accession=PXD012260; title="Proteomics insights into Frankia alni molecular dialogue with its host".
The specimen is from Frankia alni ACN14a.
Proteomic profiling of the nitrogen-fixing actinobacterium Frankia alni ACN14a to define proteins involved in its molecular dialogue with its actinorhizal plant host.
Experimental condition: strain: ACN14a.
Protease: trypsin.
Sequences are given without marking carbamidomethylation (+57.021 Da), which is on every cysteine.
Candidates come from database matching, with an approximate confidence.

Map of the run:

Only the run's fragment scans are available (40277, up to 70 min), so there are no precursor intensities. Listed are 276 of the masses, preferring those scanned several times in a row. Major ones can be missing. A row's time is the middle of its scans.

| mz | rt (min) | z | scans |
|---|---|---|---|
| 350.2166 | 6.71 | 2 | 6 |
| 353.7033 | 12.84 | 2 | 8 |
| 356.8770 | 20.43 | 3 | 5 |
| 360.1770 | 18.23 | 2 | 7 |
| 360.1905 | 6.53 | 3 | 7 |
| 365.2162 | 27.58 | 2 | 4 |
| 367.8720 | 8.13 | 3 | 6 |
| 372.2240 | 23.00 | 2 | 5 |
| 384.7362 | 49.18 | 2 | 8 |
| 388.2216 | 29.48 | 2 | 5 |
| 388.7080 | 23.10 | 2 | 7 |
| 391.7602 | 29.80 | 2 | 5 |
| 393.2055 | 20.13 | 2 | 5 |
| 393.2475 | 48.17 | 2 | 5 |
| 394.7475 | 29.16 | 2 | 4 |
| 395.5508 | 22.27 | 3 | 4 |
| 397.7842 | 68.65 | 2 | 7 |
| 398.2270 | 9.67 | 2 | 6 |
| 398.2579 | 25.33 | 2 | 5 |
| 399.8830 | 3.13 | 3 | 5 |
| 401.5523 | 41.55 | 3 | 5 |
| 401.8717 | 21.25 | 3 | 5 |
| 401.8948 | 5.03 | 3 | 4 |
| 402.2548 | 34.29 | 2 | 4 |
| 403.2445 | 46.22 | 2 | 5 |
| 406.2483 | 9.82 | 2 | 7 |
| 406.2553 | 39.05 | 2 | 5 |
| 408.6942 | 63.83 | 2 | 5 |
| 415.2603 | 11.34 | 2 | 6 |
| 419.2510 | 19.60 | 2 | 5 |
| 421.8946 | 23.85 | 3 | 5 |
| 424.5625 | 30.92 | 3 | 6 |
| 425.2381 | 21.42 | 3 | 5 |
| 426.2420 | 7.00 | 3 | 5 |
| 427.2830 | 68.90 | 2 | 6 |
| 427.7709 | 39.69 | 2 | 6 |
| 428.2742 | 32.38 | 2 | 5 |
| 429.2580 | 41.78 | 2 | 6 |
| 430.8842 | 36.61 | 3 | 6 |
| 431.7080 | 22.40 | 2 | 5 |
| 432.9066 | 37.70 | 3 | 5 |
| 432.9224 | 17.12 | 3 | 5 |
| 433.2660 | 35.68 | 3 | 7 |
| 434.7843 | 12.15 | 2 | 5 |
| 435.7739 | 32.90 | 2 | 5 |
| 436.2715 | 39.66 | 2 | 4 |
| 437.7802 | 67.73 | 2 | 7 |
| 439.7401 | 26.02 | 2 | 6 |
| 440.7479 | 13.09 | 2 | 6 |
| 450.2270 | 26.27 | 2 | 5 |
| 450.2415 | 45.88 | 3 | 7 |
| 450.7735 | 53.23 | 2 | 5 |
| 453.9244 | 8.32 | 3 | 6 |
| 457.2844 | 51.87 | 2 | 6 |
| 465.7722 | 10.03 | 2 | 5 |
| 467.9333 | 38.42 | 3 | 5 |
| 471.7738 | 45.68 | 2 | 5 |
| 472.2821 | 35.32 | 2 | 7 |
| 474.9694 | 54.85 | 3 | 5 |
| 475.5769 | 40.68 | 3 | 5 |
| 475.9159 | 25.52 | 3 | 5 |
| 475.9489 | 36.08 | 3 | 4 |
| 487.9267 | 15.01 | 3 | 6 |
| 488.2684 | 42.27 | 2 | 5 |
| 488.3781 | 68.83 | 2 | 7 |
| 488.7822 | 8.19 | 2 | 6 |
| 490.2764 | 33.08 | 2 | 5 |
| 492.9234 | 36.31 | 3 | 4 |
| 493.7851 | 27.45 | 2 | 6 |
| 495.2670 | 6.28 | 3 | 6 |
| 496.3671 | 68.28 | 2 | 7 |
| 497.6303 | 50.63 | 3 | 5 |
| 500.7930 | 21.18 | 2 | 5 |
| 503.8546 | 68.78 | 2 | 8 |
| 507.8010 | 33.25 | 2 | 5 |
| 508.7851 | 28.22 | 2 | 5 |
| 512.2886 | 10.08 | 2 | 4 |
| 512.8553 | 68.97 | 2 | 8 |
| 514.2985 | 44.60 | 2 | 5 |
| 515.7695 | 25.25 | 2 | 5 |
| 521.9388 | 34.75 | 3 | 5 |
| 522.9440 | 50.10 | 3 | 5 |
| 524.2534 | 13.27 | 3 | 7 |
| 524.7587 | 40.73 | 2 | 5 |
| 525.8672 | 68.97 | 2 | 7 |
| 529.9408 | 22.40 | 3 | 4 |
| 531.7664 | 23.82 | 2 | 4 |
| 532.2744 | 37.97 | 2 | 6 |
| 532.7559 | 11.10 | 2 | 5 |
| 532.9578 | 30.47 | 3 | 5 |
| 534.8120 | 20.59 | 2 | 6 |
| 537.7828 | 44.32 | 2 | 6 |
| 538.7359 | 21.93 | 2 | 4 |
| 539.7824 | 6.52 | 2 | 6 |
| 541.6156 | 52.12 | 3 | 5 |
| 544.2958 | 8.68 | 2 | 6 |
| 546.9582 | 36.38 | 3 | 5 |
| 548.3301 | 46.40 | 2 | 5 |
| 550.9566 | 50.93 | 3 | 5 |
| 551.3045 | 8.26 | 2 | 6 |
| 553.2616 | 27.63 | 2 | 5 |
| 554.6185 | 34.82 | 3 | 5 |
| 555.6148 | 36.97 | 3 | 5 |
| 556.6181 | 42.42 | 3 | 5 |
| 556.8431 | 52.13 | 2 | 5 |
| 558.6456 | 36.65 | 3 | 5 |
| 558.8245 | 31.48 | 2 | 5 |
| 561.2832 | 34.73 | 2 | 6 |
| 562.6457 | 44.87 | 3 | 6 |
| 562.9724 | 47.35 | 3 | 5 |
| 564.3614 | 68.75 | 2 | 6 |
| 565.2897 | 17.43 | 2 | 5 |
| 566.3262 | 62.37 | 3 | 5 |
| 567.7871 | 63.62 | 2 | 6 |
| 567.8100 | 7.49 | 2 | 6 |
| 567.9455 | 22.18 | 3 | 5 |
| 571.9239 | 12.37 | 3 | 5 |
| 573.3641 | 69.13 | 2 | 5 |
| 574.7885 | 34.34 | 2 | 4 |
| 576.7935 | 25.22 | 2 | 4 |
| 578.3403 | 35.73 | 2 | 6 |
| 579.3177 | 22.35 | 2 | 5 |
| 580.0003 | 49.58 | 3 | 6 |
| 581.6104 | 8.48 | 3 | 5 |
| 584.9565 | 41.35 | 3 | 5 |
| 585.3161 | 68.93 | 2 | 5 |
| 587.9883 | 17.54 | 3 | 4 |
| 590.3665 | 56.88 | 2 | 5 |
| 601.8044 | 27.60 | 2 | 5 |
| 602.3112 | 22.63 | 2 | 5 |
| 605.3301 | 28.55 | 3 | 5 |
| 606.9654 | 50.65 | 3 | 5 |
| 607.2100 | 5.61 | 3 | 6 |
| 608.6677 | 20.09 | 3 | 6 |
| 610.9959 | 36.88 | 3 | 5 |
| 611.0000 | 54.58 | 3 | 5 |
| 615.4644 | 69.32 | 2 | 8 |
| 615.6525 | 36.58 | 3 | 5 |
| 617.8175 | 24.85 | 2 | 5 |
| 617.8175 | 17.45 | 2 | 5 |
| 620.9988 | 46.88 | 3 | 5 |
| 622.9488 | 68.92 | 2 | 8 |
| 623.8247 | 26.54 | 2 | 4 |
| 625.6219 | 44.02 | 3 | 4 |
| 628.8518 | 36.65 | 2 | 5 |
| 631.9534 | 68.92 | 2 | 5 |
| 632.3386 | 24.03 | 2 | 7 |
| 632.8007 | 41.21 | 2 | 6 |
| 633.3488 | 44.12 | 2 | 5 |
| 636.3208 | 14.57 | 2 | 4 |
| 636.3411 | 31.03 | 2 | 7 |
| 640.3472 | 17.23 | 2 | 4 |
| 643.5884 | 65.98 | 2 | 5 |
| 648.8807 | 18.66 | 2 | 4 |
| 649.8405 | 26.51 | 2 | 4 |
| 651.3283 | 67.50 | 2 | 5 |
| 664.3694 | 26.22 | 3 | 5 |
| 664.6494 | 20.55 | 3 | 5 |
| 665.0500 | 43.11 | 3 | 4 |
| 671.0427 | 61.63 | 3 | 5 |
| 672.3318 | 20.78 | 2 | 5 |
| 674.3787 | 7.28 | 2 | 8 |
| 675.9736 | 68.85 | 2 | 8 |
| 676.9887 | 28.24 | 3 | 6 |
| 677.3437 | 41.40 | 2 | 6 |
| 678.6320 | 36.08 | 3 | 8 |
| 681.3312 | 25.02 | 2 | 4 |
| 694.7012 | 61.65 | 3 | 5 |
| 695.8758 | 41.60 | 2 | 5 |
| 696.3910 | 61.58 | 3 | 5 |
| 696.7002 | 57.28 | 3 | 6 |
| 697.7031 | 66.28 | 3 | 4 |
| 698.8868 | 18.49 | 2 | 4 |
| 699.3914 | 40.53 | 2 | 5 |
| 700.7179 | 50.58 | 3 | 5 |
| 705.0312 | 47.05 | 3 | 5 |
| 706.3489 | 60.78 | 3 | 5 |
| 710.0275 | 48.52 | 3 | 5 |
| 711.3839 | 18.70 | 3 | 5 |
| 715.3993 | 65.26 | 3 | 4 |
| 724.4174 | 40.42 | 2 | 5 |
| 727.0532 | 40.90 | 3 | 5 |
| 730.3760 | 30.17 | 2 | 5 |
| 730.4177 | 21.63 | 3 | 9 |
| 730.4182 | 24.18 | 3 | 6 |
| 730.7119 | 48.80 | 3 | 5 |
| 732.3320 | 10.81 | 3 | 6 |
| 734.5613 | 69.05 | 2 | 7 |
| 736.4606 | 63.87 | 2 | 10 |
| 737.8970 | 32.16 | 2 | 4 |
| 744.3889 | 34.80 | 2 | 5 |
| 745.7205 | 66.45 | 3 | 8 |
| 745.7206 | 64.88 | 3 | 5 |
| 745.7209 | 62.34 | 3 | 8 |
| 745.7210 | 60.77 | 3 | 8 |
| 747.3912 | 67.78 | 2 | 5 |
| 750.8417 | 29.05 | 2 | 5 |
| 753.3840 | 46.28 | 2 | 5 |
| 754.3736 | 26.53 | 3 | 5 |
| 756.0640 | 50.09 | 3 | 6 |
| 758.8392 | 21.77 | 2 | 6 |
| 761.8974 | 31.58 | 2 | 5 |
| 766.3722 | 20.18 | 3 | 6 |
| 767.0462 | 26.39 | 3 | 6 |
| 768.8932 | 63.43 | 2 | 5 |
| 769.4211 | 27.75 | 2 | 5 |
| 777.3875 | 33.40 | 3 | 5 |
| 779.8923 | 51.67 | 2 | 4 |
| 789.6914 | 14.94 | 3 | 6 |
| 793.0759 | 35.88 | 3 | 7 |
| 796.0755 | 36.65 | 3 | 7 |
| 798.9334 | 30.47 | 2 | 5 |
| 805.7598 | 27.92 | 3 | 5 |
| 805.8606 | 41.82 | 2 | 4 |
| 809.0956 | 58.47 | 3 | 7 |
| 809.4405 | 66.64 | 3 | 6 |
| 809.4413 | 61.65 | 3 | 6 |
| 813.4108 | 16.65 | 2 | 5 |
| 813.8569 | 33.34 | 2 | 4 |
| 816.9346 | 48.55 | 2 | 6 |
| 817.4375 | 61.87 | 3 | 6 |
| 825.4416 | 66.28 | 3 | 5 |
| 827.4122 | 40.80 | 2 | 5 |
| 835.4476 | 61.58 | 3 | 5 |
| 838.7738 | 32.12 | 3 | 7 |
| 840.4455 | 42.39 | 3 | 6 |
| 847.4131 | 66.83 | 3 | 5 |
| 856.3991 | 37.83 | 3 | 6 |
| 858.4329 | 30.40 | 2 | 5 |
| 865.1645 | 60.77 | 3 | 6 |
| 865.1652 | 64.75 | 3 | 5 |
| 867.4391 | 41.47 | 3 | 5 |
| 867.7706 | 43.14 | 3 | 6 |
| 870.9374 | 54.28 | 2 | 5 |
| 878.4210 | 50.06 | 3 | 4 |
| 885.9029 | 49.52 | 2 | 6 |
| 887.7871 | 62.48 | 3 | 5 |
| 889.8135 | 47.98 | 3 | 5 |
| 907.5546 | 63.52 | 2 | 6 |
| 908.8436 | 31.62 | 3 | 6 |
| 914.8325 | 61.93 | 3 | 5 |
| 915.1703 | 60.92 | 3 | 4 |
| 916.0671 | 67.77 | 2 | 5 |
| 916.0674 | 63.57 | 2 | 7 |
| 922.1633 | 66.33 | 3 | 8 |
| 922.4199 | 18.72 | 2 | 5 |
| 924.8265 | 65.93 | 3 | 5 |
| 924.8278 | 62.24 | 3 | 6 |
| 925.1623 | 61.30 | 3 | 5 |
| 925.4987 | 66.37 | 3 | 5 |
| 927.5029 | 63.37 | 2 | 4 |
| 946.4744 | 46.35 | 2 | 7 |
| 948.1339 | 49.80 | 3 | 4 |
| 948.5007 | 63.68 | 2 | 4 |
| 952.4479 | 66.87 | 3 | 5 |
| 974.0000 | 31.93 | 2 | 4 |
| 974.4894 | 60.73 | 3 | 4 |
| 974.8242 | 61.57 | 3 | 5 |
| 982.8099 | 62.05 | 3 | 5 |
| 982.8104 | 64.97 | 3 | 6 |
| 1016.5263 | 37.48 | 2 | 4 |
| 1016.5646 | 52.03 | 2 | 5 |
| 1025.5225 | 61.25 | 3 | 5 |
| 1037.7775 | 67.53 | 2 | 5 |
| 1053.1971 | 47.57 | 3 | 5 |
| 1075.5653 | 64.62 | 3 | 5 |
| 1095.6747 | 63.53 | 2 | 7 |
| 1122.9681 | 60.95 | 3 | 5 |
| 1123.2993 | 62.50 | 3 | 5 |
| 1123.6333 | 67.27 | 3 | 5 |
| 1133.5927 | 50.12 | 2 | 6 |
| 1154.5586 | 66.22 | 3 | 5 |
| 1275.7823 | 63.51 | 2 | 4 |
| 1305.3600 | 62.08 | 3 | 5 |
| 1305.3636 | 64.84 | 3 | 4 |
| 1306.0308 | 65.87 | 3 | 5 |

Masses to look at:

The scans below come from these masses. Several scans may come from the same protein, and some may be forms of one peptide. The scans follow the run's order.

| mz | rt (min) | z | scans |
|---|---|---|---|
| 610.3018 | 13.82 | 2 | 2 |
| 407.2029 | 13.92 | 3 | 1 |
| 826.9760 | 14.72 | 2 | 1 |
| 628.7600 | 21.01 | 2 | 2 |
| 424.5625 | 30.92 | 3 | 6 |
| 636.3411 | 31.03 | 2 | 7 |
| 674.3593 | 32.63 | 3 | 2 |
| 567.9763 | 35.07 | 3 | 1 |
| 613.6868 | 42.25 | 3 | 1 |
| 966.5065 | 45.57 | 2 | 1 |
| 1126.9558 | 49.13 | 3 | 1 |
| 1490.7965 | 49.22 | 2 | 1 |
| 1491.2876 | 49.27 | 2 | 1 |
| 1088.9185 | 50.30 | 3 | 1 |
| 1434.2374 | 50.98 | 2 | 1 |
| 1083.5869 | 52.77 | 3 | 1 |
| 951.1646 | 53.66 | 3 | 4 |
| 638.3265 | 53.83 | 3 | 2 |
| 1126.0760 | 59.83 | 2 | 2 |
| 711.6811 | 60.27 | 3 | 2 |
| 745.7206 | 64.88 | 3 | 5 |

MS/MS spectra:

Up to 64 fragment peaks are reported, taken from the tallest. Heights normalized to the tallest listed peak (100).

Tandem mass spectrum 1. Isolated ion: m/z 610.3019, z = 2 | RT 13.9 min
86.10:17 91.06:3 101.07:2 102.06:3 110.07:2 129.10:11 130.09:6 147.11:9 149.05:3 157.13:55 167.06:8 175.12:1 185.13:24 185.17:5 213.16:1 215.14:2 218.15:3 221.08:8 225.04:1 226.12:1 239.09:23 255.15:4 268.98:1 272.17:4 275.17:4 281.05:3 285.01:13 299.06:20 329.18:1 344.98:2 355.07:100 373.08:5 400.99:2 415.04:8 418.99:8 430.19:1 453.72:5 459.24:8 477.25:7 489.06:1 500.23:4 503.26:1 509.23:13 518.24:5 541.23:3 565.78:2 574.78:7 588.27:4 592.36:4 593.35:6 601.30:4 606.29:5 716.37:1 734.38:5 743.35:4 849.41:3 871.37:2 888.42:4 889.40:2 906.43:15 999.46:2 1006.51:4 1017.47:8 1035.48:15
Call: ALEGDKEW[Oxidation]GAK (confidence 0.90)
Protein: Elongation factor Tu (tuf, Q0RRS3)
What each peak is: 157.13 = a2, 185.13 = b2, 86.10 = Imm-L/I, 1035.48 = y9, 906.43 = y8, 509.23 = y9-H2O²⁺, 129.10 = y1-H2O, 147.11 = y1, 459.24 = y4-H2O, 1017.47 = y9-H2O, 574.78 = y10²⁺, 477.25 = y4, 130.09 = y1-NH3, 734.38 = y6, 606.29 = y5, 518.24 = y9²⁺, 453.72 = y8²⁺, 601.30 = prec-H2O²⁺, 275.17 = y3, 888.42 = y8-H2O, 588.27 = y5-H2O, 743.35 = b7, 102.06 = Imm-E, 218.15 = y2, 849.41 = y7, 889.40 = y8-NH3, 565.78 = y10-H2O²⁺, 716.37 = y6-H2O, 430.19 = internal-EGDK

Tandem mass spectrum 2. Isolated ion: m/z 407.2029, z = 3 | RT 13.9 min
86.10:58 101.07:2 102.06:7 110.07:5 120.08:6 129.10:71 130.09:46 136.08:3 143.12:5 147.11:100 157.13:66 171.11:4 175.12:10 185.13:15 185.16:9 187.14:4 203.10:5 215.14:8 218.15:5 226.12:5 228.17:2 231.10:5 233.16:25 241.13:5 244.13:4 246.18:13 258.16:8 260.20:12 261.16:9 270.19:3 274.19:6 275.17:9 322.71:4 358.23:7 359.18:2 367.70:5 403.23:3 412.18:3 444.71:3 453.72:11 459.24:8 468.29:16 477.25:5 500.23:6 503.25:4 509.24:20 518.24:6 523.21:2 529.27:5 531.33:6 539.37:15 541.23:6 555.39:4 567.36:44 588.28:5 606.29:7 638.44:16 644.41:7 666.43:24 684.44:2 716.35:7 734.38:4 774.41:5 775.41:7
Same neutral mass as scan 1, in a different charge state and at about the same time. The peaks in common include that scan's y1, y2, y3, y4, y5, y6, y8²⁺ and y9²⁺.
Call: ALEGDKEW[Oxidation]GAK (confidence 0.90)
Protein: Elongation factor Tu (tuf, Q0RRS3)
What each peak is: 147.11 = y1, 129.10 = y1-H2O, 157.13 = a2, 86.10 = Imm-L/I, 130.09 = y1-NH3, 509.24 = y9-H2O²⁺, 185.13 = b2, 453.72 = y8²⁺, 275.17 = y3, 102.06 = Imm-E, 606.29 = y5, 518.24 = y9²⁺, 367.70 = y6²⁺, 218.15 = y2, 588.28 = y5-H2O, 477.25 = y4, 734.38 = y6, 244.13 = internal-DK, 444.71 = y8-H2O²⁺, 359.18 = y6-NH3²⁺

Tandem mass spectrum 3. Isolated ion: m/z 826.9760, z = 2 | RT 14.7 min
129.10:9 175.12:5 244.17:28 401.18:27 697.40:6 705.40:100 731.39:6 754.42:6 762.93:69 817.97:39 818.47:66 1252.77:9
Call: REDVERGQVIVKPK (confidence 0.60)
Protein: Elongation factor Tu (tuf, Q0RRS3), if the peptide is right
What each peak is: 705.40 = b12²⁺, 818.47 = prec-NH3²⁺, 817.97 = prec-H2O²⁺, 244.17 = y2, 401.18 = b3, 129.10 = y1-H2O, 1252.77 = y11

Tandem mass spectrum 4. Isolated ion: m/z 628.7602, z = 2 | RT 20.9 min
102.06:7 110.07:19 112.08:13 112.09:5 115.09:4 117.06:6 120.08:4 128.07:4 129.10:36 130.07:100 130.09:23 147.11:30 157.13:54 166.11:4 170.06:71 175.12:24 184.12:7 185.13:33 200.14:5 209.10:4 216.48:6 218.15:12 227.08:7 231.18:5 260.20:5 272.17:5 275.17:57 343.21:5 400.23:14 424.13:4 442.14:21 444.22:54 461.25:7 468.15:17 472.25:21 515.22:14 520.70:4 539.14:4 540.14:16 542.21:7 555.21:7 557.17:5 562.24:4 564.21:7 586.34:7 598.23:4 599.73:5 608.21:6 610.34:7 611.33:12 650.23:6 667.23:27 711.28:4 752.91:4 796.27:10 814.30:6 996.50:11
Compared with scan 1, the neutral mass is about 36.92 Da heavier. Shared peaks include scan 1's b2, y1, y2 and y3.
Call: ALEGDKEWGAK with an iron(III) ion in place of three protons (+52.911 Da) (unlocalised) (confidence 0.90)
Protein: Elongation factor Tu (tuf, Q0RRS3)
What each peak is: 275.17 = y3, 157.13 = a2, 444.22 = y4-NH3, 129.10 = y1-H2O, 185.13 = b2, 147.11 = y1, 667.23 = b6, 130.09 = y1-NH3, 218.15 = y2, 796.27 = b7, 102.06 = Imm-E, 461.25 = y4, 200.14 = y2-H2O, 539.14 = b5

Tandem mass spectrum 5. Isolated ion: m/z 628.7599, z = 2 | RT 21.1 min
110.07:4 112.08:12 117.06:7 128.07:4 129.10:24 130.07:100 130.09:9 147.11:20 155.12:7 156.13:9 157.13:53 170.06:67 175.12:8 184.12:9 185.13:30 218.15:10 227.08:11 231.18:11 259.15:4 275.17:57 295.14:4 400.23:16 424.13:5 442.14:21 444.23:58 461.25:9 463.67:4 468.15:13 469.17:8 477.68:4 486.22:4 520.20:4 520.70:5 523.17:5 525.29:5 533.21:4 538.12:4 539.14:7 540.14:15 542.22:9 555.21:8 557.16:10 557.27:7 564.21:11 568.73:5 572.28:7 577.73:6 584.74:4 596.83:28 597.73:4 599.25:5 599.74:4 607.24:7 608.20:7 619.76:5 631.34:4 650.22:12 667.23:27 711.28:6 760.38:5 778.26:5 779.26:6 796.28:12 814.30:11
Same precursor as scan 4 and at about the same time. A modification may sit on another residue here, which would move the fragments between the two sites. The peaks in common include scan 4's b2, b5, b6, b7, y1, y2, y3 and y4.
Call: ALEGDKEWGAK, carrying an iron(III) ion in place of three protons (+52.911 Da) at an undetermined site (confidence 0.90)
Protein: Elongation factor Tu (tuf, Q0RRS3)
What each peak is: 444.23 = y4-NH3, 275.17 = y3, 157.13 = a2, 185.13 = b2, 667.23 = b6, 129.10 = y1-H2O, 147.11 = y1, 796.28 = b7, 218.15 = y2, 461.25 = y4, 130.09 = y1-NH3, 572.28 = y5-H2O, 539.14 = b5, 778.26 = b7-H2O, 619.76 = prec-H2O²⁺

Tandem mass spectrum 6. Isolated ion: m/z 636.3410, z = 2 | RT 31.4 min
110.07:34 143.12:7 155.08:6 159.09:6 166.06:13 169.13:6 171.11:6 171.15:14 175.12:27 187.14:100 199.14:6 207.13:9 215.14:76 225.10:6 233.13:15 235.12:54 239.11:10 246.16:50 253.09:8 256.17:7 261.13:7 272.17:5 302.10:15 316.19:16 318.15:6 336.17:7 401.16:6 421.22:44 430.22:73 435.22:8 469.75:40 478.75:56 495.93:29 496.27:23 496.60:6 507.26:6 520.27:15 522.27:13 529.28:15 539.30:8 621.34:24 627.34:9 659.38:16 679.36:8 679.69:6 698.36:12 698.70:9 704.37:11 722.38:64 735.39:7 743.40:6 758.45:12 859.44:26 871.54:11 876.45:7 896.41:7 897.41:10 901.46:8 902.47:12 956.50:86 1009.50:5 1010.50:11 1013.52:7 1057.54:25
Call: TITPHTVFEAR (confidence 0.99)
Protein: Elongation factor Tu (tuf, Q0RRS3)
What each peak is: 187.14 = a2, 956.50 = y8, 215.14 = b2, 430.22 = y7²⁺, 722.38 = y6, 478.75 = y8²⁺, 235.12 = internal-PH, 246.16 = y2, 421.22 = y7-H2O²⁺, 469.75 = y8-H2O²⁺, 110.07 = Imm-H, 175.12 = y1, 859.44 = y7, 1057.54 = y9, 621.34 = y5, 316.19 = b3, 520.27 = y9-H2O²⁺, 529.28 = y9²⁺, 522.27 = y4, 704.37 = y6-H2O, 239.11 = internal-HT, 207.13 = internal-PH-CO, 627.34 = prec-H2O²⁺, 336.17 = internal-TPH, 318.15 = internal-TPH-H2O

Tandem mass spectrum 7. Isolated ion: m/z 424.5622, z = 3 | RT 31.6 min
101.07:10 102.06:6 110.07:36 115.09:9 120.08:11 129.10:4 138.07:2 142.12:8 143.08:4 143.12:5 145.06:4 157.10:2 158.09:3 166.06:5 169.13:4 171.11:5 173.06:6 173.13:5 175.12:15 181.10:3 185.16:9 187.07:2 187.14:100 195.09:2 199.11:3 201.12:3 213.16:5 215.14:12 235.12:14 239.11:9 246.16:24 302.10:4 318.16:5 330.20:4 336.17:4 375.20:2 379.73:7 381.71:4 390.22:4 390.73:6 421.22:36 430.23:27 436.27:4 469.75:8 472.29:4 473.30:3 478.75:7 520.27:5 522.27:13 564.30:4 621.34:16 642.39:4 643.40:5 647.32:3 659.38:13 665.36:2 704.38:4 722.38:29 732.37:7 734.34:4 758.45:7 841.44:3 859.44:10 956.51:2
The same neutral mass as scan 6, at another charge and at about the same time. Shared peaks include that scan's y1, y2, y4, y5, y6, y7, y7²⁺ and y8²⁺.
Call: TITPHTVFEAR (confidence 0.99)
Protein: Elongation factor Tu (tuf, Q0RRS3)
What each peak is: 187.14 = a2, 110.07 = Imm-H, 421.22 = y7-H2O²⁺, 722.38 = y6, 430.23 = y7²⁺, 246.16 = y2, 621.34 = y5, 175.12 = y1, 235.12 = internal-PH, 522.27 = y4, 215.14 = b2, 120.08 = Imm-F, 859.44 = y7, 239.11 = internal-HT, 469.75 = y8-H2O²⁺, 478.75 = y8²⁺, 102.06 = Imm-E, 171.11 = internal-TP-CO, 318.16 = internal-TPH-H2O, 173.13 = internal-TV-CO, 520.27 = y9-H2O²⁺, 336.17 = internal-TPH, 704.38 = y6-H2O, 158.09 = y1-NH3, 201.12 = internal-TV, 841.44 = y7-H2O, 199.11 = internal-TP, 181.10 = internal-TP-H2O, 375.20 = y3

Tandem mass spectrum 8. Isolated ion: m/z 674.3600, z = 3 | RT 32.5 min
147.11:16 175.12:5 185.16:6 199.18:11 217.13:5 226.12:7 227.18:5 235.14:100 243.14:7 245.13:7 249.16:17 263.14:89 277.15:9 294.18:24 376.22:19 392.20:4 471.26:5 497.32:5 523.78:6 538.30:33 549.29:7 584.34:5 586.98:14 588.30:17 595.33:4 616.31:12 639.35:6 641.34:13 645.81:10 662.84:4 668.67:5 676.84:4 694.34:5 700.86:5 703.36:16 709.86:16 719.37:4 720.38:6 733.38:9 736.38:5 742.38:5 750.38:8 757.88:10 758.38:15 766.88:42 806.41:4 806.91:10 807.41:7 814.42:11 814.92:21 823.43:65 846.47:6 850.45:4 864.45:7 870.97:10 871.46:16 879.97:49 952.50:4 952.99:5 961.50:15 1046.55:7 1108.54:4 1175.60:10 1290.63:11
Call: VYILNKDEGGRHTPFFK (confidence 0.99)
Protein: Elongation factor Tu (tuf, Q0RRS3)
What each peak is: 235.14 = a2, 263.14 = b2, 823.43 = y14²⁺, 879.97 = y15²⁺, 766.88 = y13²⁺, 538.30 = y4, 294.18 = y2, 814.92 = y14-NH3²⁺, 376.22 = b3, 588.30 = y10²⁺, 871.46 = y15-NH3²⁺, 147.11 = y1, 709.86 = y12²⁺, 961.50 = y16²⁺, 758.38 = y13-NH3²⁺, 586.98 = y15³⁺, 641.34 = y16³⁺, 1290.63 = y11, 199.18 = internal-IL-CO, 814.42 = y14-H2O²⁺, 870.97 = y15-H2O²⁺, 645.81 = y11²⁺, 1175.60 = y10, 757.88 = y13-H2O²⁺, 277.15 = y2-NH3, 733.38 = b13-H2O²⁺, 1046.55 = y9, 864.45 = b15²⁺, 245.13 = b2-H2O, 549.29 = y14³⁺, 243.14 = internal-NK, 846.47 = b7, 523.78 = y9²⁺, 639.35 = y5, 952.99 = y16-NH3²⁺, 742.38 = b13²⁺, 227.18 = internal-IL, 471.26 = internal-LNKD, 700.86 = y12-H2O²⁺, 392.20 = internal-PFF, 952.50 = y16-H2O²⁺

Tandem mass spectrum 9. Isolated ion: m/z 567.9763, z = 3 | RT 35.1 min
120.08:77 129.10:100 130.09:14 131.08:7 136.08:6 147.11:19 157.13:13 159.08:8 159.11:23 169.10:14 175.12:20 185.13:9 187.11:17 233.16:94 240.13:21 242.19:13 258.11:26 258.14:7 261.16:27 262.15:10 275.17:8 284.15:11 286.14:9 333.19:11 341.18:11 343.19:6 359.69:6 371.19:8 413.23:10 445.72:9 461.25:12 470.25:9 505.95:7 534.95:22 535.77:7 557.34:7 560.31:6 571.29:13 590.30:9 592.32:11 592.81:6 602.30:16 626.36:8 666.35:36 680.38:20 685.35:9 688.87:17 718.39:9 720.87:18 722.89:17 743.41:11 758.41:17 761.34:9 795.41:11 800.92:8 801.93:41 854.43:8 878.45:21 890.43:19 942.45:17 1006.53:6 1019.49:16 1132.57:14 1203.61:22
Against scan 4, this peptide measures about 445.40 Da heavier. Shared peaks include that scan's y1, y3 and y4.
Call: VSALKALEGDKEWGAK (confidence 0.99)
Protein: Elongation factor Tu (tuf, Q0RRS3)
What each peak is: 129.10 = y1-H2O, 801.93 = y15²⁺, 666.35 = y12²⁺, 159.11 = a2, 534.95 = y15³⁺, 1203.61 = y11, 240.13 = b3-H2O, 890.43 = y8, 147.11 = y1, 187.11 = b2, 758.41 = y14²⁺, 722.89 = y13²⁺, 602.30 = y11²⁺, 1019.49 = y9, 1132.57 = y10, 169.10 = b2-H2O, 130.09 = y1-NH3, 461.25 = y4, 445.72 = y8²⁺, 590.30 = y5, 718.39 = y6, 275.17 = y3, 505.95 = y14³⁺, 258.14 = b3, 359.69 = y6²⁺
Likely interfering peptide: FIAADLKM[Oxidation]DIPHSAR, 3+, precursor 567.63. Ions: 175.12 = y1, 261.16 = b2, 333.19 = y3, 470.25 = y4, 680.38 = y6, 795.41 = y7, 942.45 = y8

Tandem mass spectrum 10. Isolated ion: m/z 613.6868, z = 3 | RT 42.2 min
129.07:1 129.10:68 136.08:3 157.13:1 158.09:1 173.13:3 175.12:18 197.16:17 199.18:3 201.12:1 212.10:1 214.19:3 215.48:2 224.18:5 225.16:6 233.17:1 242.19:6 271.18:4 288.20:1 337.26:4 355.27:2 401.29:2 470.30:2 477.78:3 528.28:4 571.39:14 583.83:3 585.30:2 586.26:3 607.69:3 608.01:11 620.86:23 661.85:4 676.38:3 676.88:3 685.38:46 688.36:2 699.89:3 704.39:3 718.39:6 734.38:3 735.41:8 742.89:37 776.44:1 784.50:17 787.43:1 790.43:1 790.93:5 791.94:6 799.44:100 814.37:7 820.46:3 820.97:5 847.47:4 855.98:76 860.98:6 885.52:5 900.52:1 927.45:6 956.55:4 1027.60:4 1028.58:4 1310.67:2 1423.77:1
Call: KLLDEGRAGDNVGLLLR (confidence 0.99)
Protein: Elongation factor Tu (tuf, Q0RRS3)
What each peak is: 799.44 = y15²⁺, 855.98 = y16²⁺, 685.38 = y13²⁺, 742.89 = y14²⁺, 620.86 = y12²⁺, 175.12 = y1, 784.50 = y7, 571.39 = y5, 608.01 = prec-NH3³⁺, 242.19 = b2, 225.16 = b2-NH3, 224.18 = b2-H2O, 337.26 = b3-H2O, 847.47 = y16-NH3²⁺, 956.55 = y9, 528.28 = b10²⁺, 271.18 = y2-NH3, 676.88 = y13-H2O²⁺ 13C, 676.38 = y13-H2O²⁺, 734.38 = y14-NH3²⁺, 607.69 = prec-H2O³⁺, 583.83 = y11-NH3²⁺, 214.19 = a2, 585.30 = b11²⁺, 401.29 = y3, 355.27 = b3, 470.30 = b4, 288.20 = y2, 790.43 = y15-H2O²⁺, 158.09 = y1-NH3, 129.07 = internal-AG

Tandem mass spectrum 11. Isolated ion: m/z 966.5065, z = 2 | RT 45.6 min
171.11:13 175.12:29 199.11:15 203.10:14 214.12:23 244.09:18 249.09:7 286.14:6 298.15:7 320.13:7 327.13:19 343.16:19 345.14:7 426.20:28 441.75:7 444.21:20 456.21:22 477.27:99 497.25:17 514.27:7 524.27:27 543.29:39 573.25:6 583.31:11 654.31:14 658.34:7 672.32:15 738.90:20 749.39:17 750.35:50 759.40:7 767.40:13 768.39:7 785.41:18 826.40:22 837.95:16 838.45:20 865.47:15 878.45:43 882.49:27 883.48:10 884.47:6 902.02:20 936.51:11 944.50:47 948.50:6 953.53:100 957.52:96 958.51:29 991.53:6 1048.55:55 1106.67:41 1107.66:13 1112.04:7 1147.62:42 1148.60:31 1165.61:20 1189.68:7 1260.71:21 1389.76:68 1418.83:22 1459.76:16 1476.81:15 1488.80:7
Call: VNETVEIVGIKPETTTTT (confidence 0.99)
Protein: Elongation factor Tu (tuf, Q0RRS3)
What each peak is: 957.52 = prec-H2O²⁺, 1389.76 = y13, 1048.55 = y10, 750.35 = y7, 878.45 = y8, 1147.62 = y11, 543.29 = b5, 426.20 = b4-H2O, 214.12 = b2, 1260.71 = y12, 444.21 = b4, 327.13 = internal-NET-H2O, 343.16 = b3, 244.09 = internal-NE, 785.41 = b7, 672.32 = b6, 654.31 = b6-H2O, 203.10 = y2-H2O, 171.11 = internal-GI, 767.40 = b7-H2O, 345.14 = internal-NET, 1488.80 = y14, 991.53 = y9, 884.47 = b8

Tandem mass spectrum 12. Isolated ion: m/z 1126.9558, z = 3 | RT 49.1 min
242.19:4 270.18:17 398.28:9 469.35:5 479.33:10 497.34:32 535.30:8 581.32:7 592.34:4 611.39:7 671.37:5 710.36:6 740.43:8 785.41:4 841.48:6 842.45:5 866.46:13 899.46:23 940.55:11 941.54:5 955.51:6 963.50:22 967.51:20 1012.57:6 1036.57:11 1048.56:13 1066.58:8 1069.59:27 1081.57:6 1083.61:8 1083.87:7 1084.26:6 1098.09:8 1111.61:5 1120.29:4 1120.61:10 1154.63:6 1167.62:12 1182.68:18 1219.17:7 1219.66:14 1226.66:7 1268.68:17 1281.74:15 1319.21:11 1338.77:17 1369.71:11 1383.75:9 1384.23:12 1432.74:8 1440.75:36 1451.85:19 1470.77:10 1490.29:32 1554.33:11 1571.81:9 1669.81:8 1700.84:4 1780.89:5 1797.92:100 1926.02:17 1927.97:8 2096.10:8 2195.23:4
Call: GIVKVNETVEIVGIKPETTTTTVTGVEMFRK via the M+2 peak (confidence 0.99)
Protein: Elongation factor Tu (tuf, Q0RRS3)
What each peak is: 1797.92 = y16, 1440.75 = y26²⁺, 497.34 = b5, 1490.29 = y27²⁺, 1069.59 = b10, 899.46 = y16²⁺, 963.50 = y17²⁺, 967.51 = y8, 1451.85 = b14, 1182.68 = b11, 1926.02 = y17, 1268.68 = y11, 270.18 = b3, 1338.77 = b13, 1281.74 = b12, 1048.56 = y19²⁺, 866.46 = y7, 1167.62 = y10, 940.55 = b9, 1369.71 = y12, 1554.33 = y28²⁺, 1036.57 = y28³⁺, 1319.21 = y24²⁺, 1470.77 = y13, 1120.61 = prec-NH3³⁺, 479.33 = b5-H2O, 1383.75 = y25²⁺, 1571.81 = y14, 398.28 = b4, 2096.10 = y19, 535.30 = b10²⁺, 1066.58 = y9, 740.43 = b7, 1098.09 = y20²⁺, 1219.17 = y22²⁺, 581.32 = y4, 611.39 = b6, 841.48 = b8, 1154.63 = y21²⁺, 710.36 = y5, 1780.89 = y16-NH3, 469.35 = a5, 1120.29 = prec-H2O³⁺, 242.19 = a3, 1700.84 = y15

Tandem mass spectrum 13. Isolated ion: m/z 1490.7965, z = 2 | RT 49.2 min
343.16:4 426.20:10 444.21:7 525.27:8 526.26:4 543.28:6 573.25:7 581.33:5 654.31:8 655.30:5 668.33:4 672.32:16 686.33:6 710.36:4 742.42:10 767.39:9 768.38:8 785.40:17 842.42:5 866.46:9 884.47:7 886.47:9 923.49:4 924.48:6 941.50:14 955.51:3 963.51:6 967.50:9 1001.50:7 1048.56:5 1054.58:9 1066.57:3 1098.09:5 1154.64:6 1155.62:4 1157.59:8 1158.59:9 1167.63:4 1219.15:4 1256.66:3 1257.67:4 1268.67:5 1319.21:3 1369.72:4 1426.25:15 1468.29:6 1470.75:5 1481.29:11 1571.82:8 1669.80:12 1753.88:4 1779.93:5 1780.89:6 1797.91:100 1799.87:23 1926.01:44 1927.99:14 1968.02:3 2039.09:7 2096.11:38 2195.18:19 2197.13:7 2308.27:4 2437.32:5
Call: VNETVEIVGIKPETTTTTVTGVEMFRK via the M+1 peak (confidence 0.99)
Protein: Elongation factor Tu (tuf, Q0RRS3)
What each peak is: 1797.91 = y16, 1926.01 = y17, 2096.11 = y19, 2195.18 = y20, 785.40 = b7, 672.32 = b6, 941.50 = b9, 1481.29 = prec-H2O²⁺, 426.20 = b4-H2O, 866.46 = y7, 767.39 = b7-H2O, 1054.58 = b10, 967.50 = y8, 768.38 = b7-NH3, 525.27 = b5-H2O, 1571.82 = y14, 654.31 = b6-H2O, 444.21 = b4, 2039.09 = y18, 884.47 = b8, 1154.64 = y21²⁺, 963.51 = y17²⁺, 1780.89 = y16-NH3, 543.28 = b5, 924.48 = b9-NH3, 581.33 = y4, 1268.67 = y11, 655.30 = b6-NH3, 1470.75 = y13, 1098.09 = y20²⁺, 1048.56 = y19²⁺, 2437.32 = y22, 842.42 = y15-NH3²⁺, 710.36 = y5, 923.49 = b9-H2O, 1167.63 = y10, 343.16 = b3, 2308.27 = y21, 1369.72 = y12, 1219.15 = y22²⁺, 1256.66 = b24-H2O²⁺, 1066.57 = y9, 1319.21 = y24²⁺

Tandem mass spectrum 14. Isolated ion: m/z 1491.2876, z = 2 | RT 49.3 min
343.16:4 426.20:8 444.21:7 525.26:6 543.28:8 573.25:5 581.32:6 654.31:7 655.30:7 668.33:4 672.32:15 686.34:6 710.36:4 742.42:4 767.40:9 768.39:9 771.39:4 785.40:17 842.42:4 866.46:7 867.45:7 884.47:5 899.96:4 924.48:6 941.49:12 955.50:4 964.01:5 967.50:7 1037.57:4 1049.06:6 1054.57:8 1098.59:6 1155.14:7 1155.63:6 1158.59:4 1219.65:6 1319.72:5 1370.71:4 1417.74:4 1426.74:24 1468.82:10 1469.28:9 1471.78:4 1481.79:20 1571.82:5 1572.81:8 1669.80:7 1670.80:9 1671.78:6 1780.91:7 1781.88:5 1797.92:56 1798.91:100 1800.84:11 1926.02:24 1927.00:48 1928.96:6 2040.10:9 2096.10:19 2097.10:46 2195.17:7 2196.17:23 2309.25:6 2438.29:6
Call: VNETVEIVGIKPETTTTTVTGVEMFRK via the M+2 peak (confidence 0.99)
Protein: Elongation factor Tu (tuf, Q0RRS3)
What each peak is: 1798.91 = y16 13C, 1797.92 = y16, 2097.10 = b20-NH3, 1926.02 = y17, 2196.17 = y20 13C, 1481.79 = prec-NH3²⁺, 2096.10 = y19, 785.40 = b7, 672.32 = b6, 941.49 = b9, 767.40 = b7-H2O, 768.39 = b7-NH3, 426.20 = b4-H2O, 1054.57 = b10, 543.28 = b5, 444.21 = b4, 967.50 = y8, 866.46 = y7, 654.31 = b6-H2O, 2195.17 = y20, 867.45 = b8-NH3, 655.30 = b6-NH3, 1780.91 = y16-NH3, 924.48 = b9-NH3, 525.26 = b5-H2O, 1049.06 = b20-NH3²⁺, 581.32 = y4, 1571.82 = y14, 884.47 = b8, 343.16 = b3, 710.36 = y5, 1037.57 = b10-NH3, 842.42 = y15-NH3²⁺

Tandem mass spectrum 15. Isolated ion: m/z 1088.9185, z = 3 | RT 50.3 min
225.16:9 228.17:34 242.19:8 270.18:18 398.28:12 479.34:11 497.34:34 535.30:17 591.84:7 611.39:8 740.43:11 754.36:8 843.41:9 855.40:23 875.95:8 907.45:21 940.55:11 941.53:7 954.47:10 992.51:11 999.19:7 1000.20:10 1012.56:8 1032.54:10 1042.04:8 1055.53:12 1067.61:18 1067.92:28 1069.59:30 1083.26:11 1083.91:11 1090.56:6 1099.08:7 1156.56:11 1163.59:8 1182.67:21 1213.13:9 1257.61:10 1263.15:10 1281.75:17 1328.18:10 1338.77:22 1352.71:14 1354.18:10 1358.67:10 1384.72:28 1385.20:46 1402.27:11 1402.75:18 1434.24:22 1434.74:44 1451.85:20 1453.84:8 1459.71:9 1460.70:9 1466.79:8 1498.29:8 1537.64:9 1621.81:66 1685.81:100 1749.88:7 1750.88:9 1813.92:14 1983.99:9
Call: GIVKVNETVEIVGIKPETTTTTVTGVEM[Oxidation]FR (confidence 0.99)
Protein: Elongation factor Tu (tuf, Q0RRS3)
What each peak is: 1685.81 = y15, 1621.81 = y15-CH4SO, 1434.74 = y26²⁺ 13C, 497.34 = b5, 228.17 = internal-VK, 1069.59 = b10, 1384.72 = y25²⁺, 855.40 = y7, 1434.24 = y26²⁺, 1338.77 = b13, 1182.67 = b11, 907.45 = y16²⁺, 1451.85 = b14, 270.18 = b3, 1281.75 = b12, 535.30 = b10²⁺, 1813.92 = y16, 1352.71 = y25-CH4SO²⁺, 1055.53 = y9, 398.28 = b4, 740.43 = b7, 992.51 = y18²⁺, 1083.26 = prec-NH3³⁺, 940.55 = b9, 1156.56 = y10, 479.34 = b5-H2O, 954.47 = y8, 1257.61 = y11, 1263.15 = y23²⁺, 1358.67 = y12, 843.41 = y15²⁺, 1460.70 = y13 13C, 1983.99 = y18, 1459.71 = y13, 242.19 = a3, 1498.29 = y27²⁺, 611.39 = b6, 1042.04 = y19²⁺, 754.36 = y6, 999.19 = y27³⁺, 591.84 = b11²⁺

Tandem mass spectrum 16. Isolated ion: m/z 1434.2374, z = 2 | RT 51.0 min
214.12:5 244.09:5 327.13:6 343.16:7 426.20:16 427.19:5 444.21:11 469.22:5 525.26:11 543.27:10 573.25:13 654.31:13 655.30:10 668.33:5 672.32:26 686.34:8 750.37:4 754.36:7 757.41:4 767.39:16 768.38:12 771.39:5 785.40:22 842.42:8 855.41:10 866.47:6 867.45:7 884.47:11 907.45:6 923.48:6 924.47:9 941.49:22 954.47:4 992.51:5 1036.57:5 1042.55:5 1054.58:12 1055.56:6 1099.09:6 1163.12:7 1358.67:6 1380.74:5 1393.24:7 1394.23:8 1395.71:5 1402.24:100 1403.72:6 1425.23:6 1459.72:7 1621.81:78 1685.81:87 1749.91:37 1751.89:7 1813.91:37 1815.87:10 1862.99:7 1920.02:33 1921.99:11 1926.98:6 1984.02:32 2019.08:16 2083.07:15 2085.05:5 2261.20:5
Relative to scan 15, the neutral mass is about 397.27 Da lighter. Shared peaks include scan 15's y8, y12, y13, y15, y16, y16²⁺, y18 and y18²⁺. Shifted by that mass: scan 15's b6 to 214.12 (b2 here), b7 to 343.16 (b3 here), b9 to 543.27 (b5 here), b10 to 672.32 (b6 here), b11 to 785.40 (b7 here).
Call: VNETVEIVGIKPETTTTTVTGVEM[Oxidation]FR (confidence 0.99)
Protein: Elongation factor Tu (tuf, Q0RRS3)
What each peak is: 1402.24 = prec-CH4SO²⁺, 1685.81 = y15, 1621.81 = y15-CH4SO, 1813.91 = y16, 1749.91 = y16-CH4SO, 1984.02 = y18, 672.32 = b6, 785.40 = b7, 941.49 = b9, 426.20 = b4-H2O, 2019.08 = y19-CH4SO, 767.39 = b7-H2O, 2083.07 = y19, 654.31 = b6-H2O, 768.38 = b7-NH3, 1054.58 = b10, 444.21 = b4, 525.26 = b5-H2O, 884.47 = b8, 855.41 = y7, 655.30 = b6-NH3, 543.27 = b5, 924.47 = b9-NH3, 754.36 = y6, 867.45 = b8-NH3, 1163.12 = y21²⁺, 343.16 = b3, 1862.99 = y17-CH4SO, 1459.72 = y13, 1425.23 = prec-H2O²⁺, 907.45 = y16²⁺, 923.48 = b9-H2O, 866.47 = b8-H2O, 1926.98 = y17, 1358.67 = y12, 992.51 = y18²⁺, 1395.71 = y13-CH4SO, 2261.20 = y21-CH4SO, 427.19 = b4-NH3, 214.12 = b2, 244.09 = internal-NE, 469.22 = y3, 1036.57 = b10-H2O, 954.47 = y8, 757.41 = a7

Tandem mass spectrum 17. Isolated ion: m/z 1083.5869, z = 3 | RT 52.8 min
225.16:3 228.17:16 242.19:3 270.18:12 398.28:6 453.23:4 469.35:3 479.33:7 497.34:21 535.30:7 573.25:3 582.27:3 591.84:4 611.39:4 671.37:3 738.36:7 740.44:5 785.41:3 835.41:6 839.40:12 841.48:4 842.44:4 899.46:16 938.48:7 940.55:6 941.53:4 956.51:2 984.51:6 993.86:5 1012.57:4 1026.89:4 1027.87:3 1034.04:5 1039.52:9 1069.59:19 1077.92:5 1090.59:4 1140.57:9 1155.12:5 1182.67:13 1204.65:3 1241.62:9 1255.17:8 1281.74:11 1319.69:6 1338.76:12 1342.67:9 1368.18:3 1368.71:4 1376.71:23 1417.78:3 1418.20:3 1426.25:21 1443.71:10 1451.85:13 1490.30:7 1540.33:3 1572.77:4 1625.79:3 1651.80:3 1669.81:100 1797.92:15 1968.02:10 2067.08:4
Relative to scan 15, the neutral mass is about 15.99 Da lighter. Shared peaks include scan 15's b9, b10, b10²⁺, b11, b11²⁺, b12, b13 and b14. Moved by the same mass: that scan's y6 to 738.36, y7 to 839.40, y8 to 938.48, y9 to 1039.52, y10 to 1140.57.
Call: GIVKVNETVEIVGIKPETTTTTVTGVEMFR (confidence 0.99)
Protein: Elongation factor Tu (tuf, Q0RRS3)
What each peak is: 1669.81 = y15, 1376.71 = y25²⁺, 1426.25 = y26²⁺, 497.34 = b5, 1069.59 = b10, 899.46 = y16²⁺, 228.17 = internal-VK, 1797.92 = y16, 1182.67 = b11, 1451.85 = b14, 839.40 = y7, 270.18 = b3, 1338.76 = b13, 1281.74 = b12, 1443.71 = y13, 1968.02 = y18, 1140.57 = y10, 1039.52 = y9, 1241.62 = y11, 1342.67 = y12, 1255.17 = y23²⁺, 535.30 = b10²⁺, 938.48 = y8, 479.33 = b5-H2O, 738.36 = y6, 1490.30 = y27²⁺, 398.28 = b4, 984.51 = y18²⁺, 940.55 = b9, 1319.69 = y24²⁺, 835.41 = y15²⁺, 1034.04 = y19²⁺, 993.86 = y27³⁺, 1155.12 = y21²⁺, 740.44 = b7, 1077.92 = prec-NH3³⁺, 611.39 = b6, 841.48 = b8, 453.23 = y3, 591.84 = b11²⁺, 1090.59 = y20²⁺, 2067.08 = y19, 1572.77 = y14, 1026.89 = y28³⁺, 1651.80 = y15-H2O, 1204.65 = y22²⁺, 469.35 = a5, 1368.18 = y25-NH3²⁺, 582.27 = y4, 242.19 = a3

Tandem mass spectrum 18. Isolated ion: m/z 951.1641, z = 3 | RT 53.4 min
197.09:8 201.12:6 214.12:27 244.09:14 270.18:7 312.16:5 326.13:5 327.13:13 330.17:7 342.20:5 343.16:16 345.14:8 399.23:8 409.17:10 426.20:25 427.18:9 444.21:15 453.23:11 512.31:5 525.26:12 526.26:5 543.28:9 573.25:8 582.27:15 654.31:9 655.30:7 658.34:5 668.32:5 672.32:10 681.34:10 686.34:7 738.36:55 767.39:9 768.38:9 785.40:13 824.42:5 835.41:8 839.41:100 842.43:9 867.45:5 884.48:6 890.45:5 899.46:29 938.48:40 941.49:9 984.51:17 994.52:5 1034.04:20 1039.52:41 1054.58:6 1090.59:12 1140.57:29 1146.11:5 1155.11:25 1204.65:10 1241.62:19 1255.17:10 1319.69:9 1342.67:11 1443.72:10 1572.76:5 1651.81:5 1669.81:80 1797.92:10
Relative to scan 16, the neutral mass is about 15.99 Da lighter. Shared peaks include scan 16's b3, b4, b5, b6, b7, b8, b9 and b10. Shifted by that mass: scan 16's y3 to 453.23, y6 to 738.36, y7 to 839.41, y8 to 938.48, y12 to 1342.67.
Call: VNETVEIVGIKPETTTTTVTGVEMFR (confidence 0.99)
Protein: Elongation factor Tu (tuf, Q0RRS3)
What each peak is: 839.41 = y7, 1669.81 = y15, 738.36 = y6, 1039.52 = y9, 938.48 = y8, 1140.57 = y10, 899.46 = y16²⁺, 214.12 = b2, 426.20 = b4-H2O, 1155.11 = y21²⁺, 1034.04 = y19²⁺, 1241.62 = y11, 984.51 = y18²⁺, 343.16 = b3, 444.21 = b4, 582.27 = y4, 244.09 = internal-NE, 785.40 = b7, 327.13 = internal-NET-H2O, 525.26 = b5-H2O, 1090.59 = y20²⁺, 453.23 = y3, 1342.67 = y12, 1204.65 = y22²⁺, 672.32 = b6, 1255.17 = y23²⁺, 681.34 = y5, 1797.92 = y16, 1443.72 = y13, 767.39 = b7-H2O, 768.38 = b7-NH3, 427.18 = b4-NH3, 543.28 = b5, 1319.69 = y24²⁺, 654.31 = b6-H2O, 941.49 = b9, 345.14 = internal-NET, 197.09 = b2-NH3, 835.41 = y15²⁺, 270.18 = internal-IVG, 655.30 = b6-NH3, 330.17 = internal-ETV, 884.48 = b8, 1054.58 = b10, 201.12 = internal-TV, 312.16 = internal-ETV-H2O, 326.13 = b3-NH3, 890.45 = y16-H2O²⁺, 1651.81 = y15-H2O, 342.20 = internal-VEI, 1146.11 = y21-H2O²⁺, 1572.76 = y14, 526.26 = b5-NH3, 867.45 = b8-NH3

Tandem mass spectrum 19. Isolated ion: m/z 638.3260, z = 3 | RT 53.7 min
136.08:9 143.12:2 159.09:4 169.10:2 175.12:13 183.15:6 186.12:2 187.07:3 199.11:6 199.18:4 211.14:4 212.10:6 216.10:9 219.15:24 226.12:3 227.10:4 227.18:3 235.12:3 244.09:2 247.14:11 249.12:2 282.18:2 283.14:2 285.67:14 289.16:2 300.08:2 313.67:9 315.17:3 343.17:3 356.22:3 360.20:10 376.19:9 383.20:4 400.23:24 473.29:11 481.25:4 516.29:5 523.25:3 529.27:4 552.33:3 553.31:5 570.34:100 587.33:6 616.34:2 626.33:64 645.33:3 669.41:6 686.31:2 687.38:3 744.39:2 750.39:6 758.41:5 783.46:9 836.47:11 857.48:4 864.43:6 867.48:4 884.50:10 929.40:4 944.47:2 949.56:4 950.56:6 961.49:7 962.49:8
Call: LLELM[Oxidation]AAVDDSIPEPQR (confidence 0.98)
Protein: Elongation factor Tu (tuf, Q0RRS3)
What each peak is: 626.33 = y5, 400.23 = y3, 175.12 = y1, 313.67 = y5²⁺, 758.41 = b7, 383.20 = y3-NH3, 199.18 = a2, 529.27 = y4, 857.48 = b8, 687.38 = b6, 227.18 = b2, 356.22 = b3, 616.34 = b5
Likely interfering peptide: FVEFYGEGVTNVPLANR, 3+, precursor 637.99. Ions: 247.14 = b2, 289.16 = y2, 360.20 = y3, 376.19 = b3, 473.29 = y4, 523.25 = b4, 570.34 = y5, 669.41 = y6, 686.31 = b5, 929.40 = b8

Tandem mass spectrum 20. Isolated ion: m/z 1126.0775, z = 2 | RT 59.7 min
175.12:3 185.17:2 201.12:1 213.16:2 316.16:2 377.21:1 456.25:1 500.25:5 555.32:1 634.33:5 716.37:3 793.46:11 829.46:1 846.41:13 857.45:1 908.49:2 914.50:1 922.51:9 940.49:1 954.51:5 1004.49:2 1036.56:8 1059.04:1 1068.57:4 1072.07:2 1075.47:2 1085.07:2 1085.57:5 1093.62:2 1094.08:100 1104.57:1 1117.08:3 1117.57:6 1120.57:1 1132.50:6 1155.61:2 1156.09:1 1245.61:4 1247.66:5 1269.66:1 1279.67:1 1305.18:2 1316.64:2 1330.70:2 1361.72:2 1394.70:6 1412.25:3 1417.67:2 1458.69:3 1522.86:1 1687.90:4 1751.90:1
Call: DIDRPFLM[Oxidation]PIEDVFTITGR (confidence 0.90)
Protein: Elongation factor Tu (tuf, Q0RRS3)
What each peak is: 1094.08 = prec-CH4SO²⁺, 793.46 = y7, 922.51 = y16-CH4SO²⁺, 1036.56 = y18-CH4SO²⁺, 1117.57 = prec-NH3²⁺, 1394.70 = y12, 500.25 = b4, 1247.66 = y11, 954.51 = y16²⁺, 1068.57 = y18²⁺, 1687.90 = y15-CH4SO, 175.12 = y1, 1117.08 = prec-H2O²⁺, 1458.69 = b12, 908.49 = y8, 1330.70 = y12-CH4SO, 316.16 = y3-NH3, 1004.49 = b8, 829.46 = a7, 201.12 = a2, 1279.67 = b11-CH4SO, 857.45 = b7, 940.49 = b8-CH4SO, 1751.90 = y15

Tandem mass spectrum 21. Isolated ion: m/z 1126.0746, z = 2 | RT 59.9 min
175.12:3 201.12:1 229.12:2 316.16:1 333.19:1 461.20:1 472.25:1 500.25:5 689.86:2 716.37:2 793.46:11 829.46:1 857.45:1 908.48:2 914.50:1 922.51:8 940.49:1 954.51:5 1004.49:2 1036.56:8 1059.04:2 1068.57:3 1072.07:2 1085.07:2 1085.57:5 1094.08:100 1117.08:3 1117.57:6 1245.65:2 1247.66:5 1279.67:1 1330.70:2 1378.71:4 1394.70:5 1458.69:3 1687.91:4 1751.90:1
The same precursor as scan 20 and at about the same time. Shared peaks include scan 20's y1, y7, y8, y11, y12, y15, y16²⁺ and y18²⁺.
Call: DIDRPFLM[Oxidation]PIEDVFTITGR (confidence 0.99)
Protein: Elongation factor Tu (tuf, Q0RRS3)
What each peak is: 1094.08 = prec-CH4SO²⁺, 793.46 = y7, 922.51 = y16-CH4SO²⁺, 1036.56 = y18-CH4SO²⁺, 1117.57 = prec-NH3²⁺, 1394.70 = y12, 500.25 = b4, 954.51 = y16²⁺, 1247.66 = y11, 1687.91 = y15-CH4SO, 1068.57 = y18²⁺, 1117.08 = prec-H2O²⁺, 175.12 = y1, 1458.69 = b12, 908.48 = y8, 1330.70 = y12-CH4SO, 1004.49 = b8, 229.12 = b2, 316.16 = y3-NH3, 201.12 = a2, 857.45 = b7, 940.49 = b8-CH4SO, 829.46 = a7, 1279.67 = b11-CH4SO, 333.19 = y3, 472.25 = a4, 1751.90 = y15

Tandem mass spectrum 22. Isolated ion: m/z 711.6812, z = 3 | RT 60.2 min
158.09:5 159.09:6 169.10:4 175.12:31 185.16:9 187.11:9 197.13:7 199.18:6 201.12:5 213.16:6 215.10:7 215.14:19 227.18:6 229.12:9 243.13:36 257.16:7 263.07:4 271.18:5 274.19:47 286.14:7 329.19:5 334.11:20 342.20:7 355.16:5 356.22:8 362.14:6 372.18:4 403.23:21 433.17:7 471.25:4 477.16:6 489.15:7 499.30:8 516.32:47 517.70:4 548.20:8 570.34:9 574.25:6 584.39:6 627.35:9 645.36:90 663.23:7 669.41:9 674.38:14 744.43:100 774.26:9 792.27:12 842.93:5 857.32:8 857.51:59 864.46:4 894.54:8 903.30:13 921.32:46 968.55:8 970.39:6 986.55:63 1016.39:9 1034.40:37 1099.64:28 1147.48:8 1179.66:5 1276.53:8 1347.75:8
Call: ADM[Oxidation]VDDEEILELVELEVR (confidence 0.99)
Protein: Elongation factor Tu (tuf, Q0RRS3)
What each peak is: 744.43 = y6, 645.36 = y5, 986.55 = y8, 857.51 = y7, 516.32 = y4, 274.19 = y2, 921.32 = b8, 1034.40 = b9, 243.13 = internal-EI, 175.12 = y1, 1099.64 = y9, 403.23 = y3, 334.11 = b3, 215.14 = internal-EI-CO, 903.30 = b8-H2O, 792.27 = b7, 627.35 = y5-H2O, 1016.39 = b9-H2O, 185.16 = internal-LV-CO, 187.11 = internal-VD-CO, 229.12 = internal-VE, 774.26 = b7-H2O, 1276.53 = b11, 1147.48 = b10, 968.55 = y8-H2O, 356.22 = internal-EIL, 548.20 = b5, 857.32 = b8-CH4SO, 663.23 = b6, 257.16 = y2-NH3, 433.17 = b4, 215.10 = internal-VD, 342.20 = internal-ELV, 489.15 = internal-DDEE, 199.18 = internal-IL-CO, 477.16 = internal-DM[Oxidation]VD, 227.18 = internal-IL, 362.14 = internal-DM[Oxidation]V, 213.16 = internal-LV, 158.09 = y1-NH3, 201.12 = internal-VE-CO, 263.07 = internal-DM[Oxidation], 372.18 = internal-EEI

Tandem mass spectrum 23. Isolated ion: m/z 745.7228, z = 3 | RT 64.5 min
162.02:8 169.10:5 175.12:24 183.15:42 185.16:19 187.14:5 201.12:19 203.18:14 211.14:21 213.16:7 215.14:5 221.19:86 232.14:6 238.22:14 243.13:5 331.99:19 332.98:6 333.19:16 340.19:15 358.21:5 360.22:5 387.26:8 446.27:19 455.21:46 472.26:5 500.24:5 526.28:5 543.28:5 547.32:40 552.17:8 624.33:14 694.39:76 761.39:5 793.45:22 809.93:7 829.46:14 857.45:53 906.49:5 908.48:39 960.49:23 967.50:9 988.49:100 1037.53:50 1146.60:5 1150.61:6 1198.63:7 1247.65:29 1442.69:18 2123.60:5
Compared with scan 21, the neutral mass is about 15.99 Da lighter. Recurring here: scan 21's b4, b7, y1, y3, y7, y8 and y11. Shifted by that mass: that scan's b8 to 988.49, b12 to 1442.69.
Call: DIDRPFLMPIEDVFTITGR (confidence 0.99)
Protein: Elongation factor Tu (tuf, Q0RRS3)
What each peak is: 988.49 = b8, 694.39 = y6, 857.45 = b7, 1037.53 = y9, 455.21 = internal-PIED, 183.15 = internal-PI-CO, 547.32 = y5, 908.48 = y8, 1247.65 = y11, 175.12 = y1, 960.49 = a8, 793.45 = y7, 211.14 = internal-PI, 201.12 = a2, 446.27 = y4, 1442.69 = b12, 333.19 = y3, 340.19 = internal-PIE, 829.46 = a7, 624.33 = y11²⁺, 1198.63 = b10, 232.14 = y2, 1150.61 = y10, 187.14 = internal-TI-CO, 543.28 = b9²⁺, 243.13 = internal-IE, 500.24 = b4, 215.14 = internal-TI

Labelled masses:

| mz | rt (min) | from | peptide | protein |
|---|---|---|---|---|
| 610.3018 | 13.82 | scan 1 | ALEGDKEW[Oxidation]GAK | tuf |
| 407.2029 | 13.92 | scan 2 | ALEGDKEW[Oxidation]GAK | tuf |
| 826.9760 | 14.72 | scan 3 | REDVERGQVIVKPK (uncertain) | tuf, if the peptide is right |
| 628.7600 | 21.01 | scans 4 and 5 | ALEGDKEWGAK plus an iron(III) ion in place of three protons (+52.911 Da), site not determined | tuf |
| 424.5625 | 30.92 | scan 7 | TITPHTVFEAR | tuf |
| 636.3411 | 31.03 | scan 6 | TITPHTVFEAR | tuf |
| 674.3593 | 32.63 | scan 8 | VYILNKDEGGRHTPFFK | tuf |
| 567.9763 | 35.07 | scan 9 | VSALKALEGDKEWGAK | tuf |
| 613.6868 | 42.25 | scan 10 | KLLDEGRAGDNVGLLLR | tuf |
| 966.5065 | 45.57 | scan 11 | VNETVEIVGIKPETTTTT | tuf |
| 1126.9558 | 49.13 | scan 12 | GIVKVNETVEIVGIKPETTTTTVTGVEMFRK via the M+2 peak | tuf |
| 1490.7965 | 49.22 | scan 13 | VNETVEIVGIKPETTTTTVTGVEMFRK via the M+1 peak | tuf |
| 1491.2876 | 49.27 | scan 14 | VNETVEIVGIKPETTTTTVTGVEMFRK via the M+2 peak | tuf |
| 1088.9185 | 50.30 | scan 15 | GIVKVNETVEIVGIKPETTTTTVTGVEM[Oxidation]FR | tuf |
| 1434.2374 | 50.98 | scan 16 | VNETVEIVGIKPETTTTTVTGVEM[Oxidation]FR | tuf |
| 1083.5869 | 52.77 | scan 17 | GIVKVNETVEIVGIKPETTTTTVTGVEMFR | tuf |
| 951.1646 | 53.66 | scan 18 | VNETVEIVGIKPETTTTTVTGVEMFR | tuf |
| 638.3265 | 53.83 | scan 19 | LLELM[Oxidation]AAVDDSIPEPQR | tuf |
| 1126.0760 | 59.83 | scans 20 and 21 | DIDRPFLM[Oxidation]PIEDVFTITGR | tuf |
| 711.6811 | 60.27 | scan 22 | ADM[Oxidation]VDDEEILELVELEVR | tuf |
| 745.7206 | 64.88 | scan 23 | DIDRPFLMPIEDVFTITGR | tuf |

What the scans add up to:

- Scans 1, 2, 4, 5, 6, 7, 8, 9, 10, 11, 12, 13, 14, 15, 16, 17, 18, 19, 20, 21, 22 and 23: 13 peptides of Elongation factor Tu (tuf, Q0RRS3). These scans cover residues 140-157, 175-226, 237-283 and 301-328 of its 397 residues. Scan 3 may belong here too.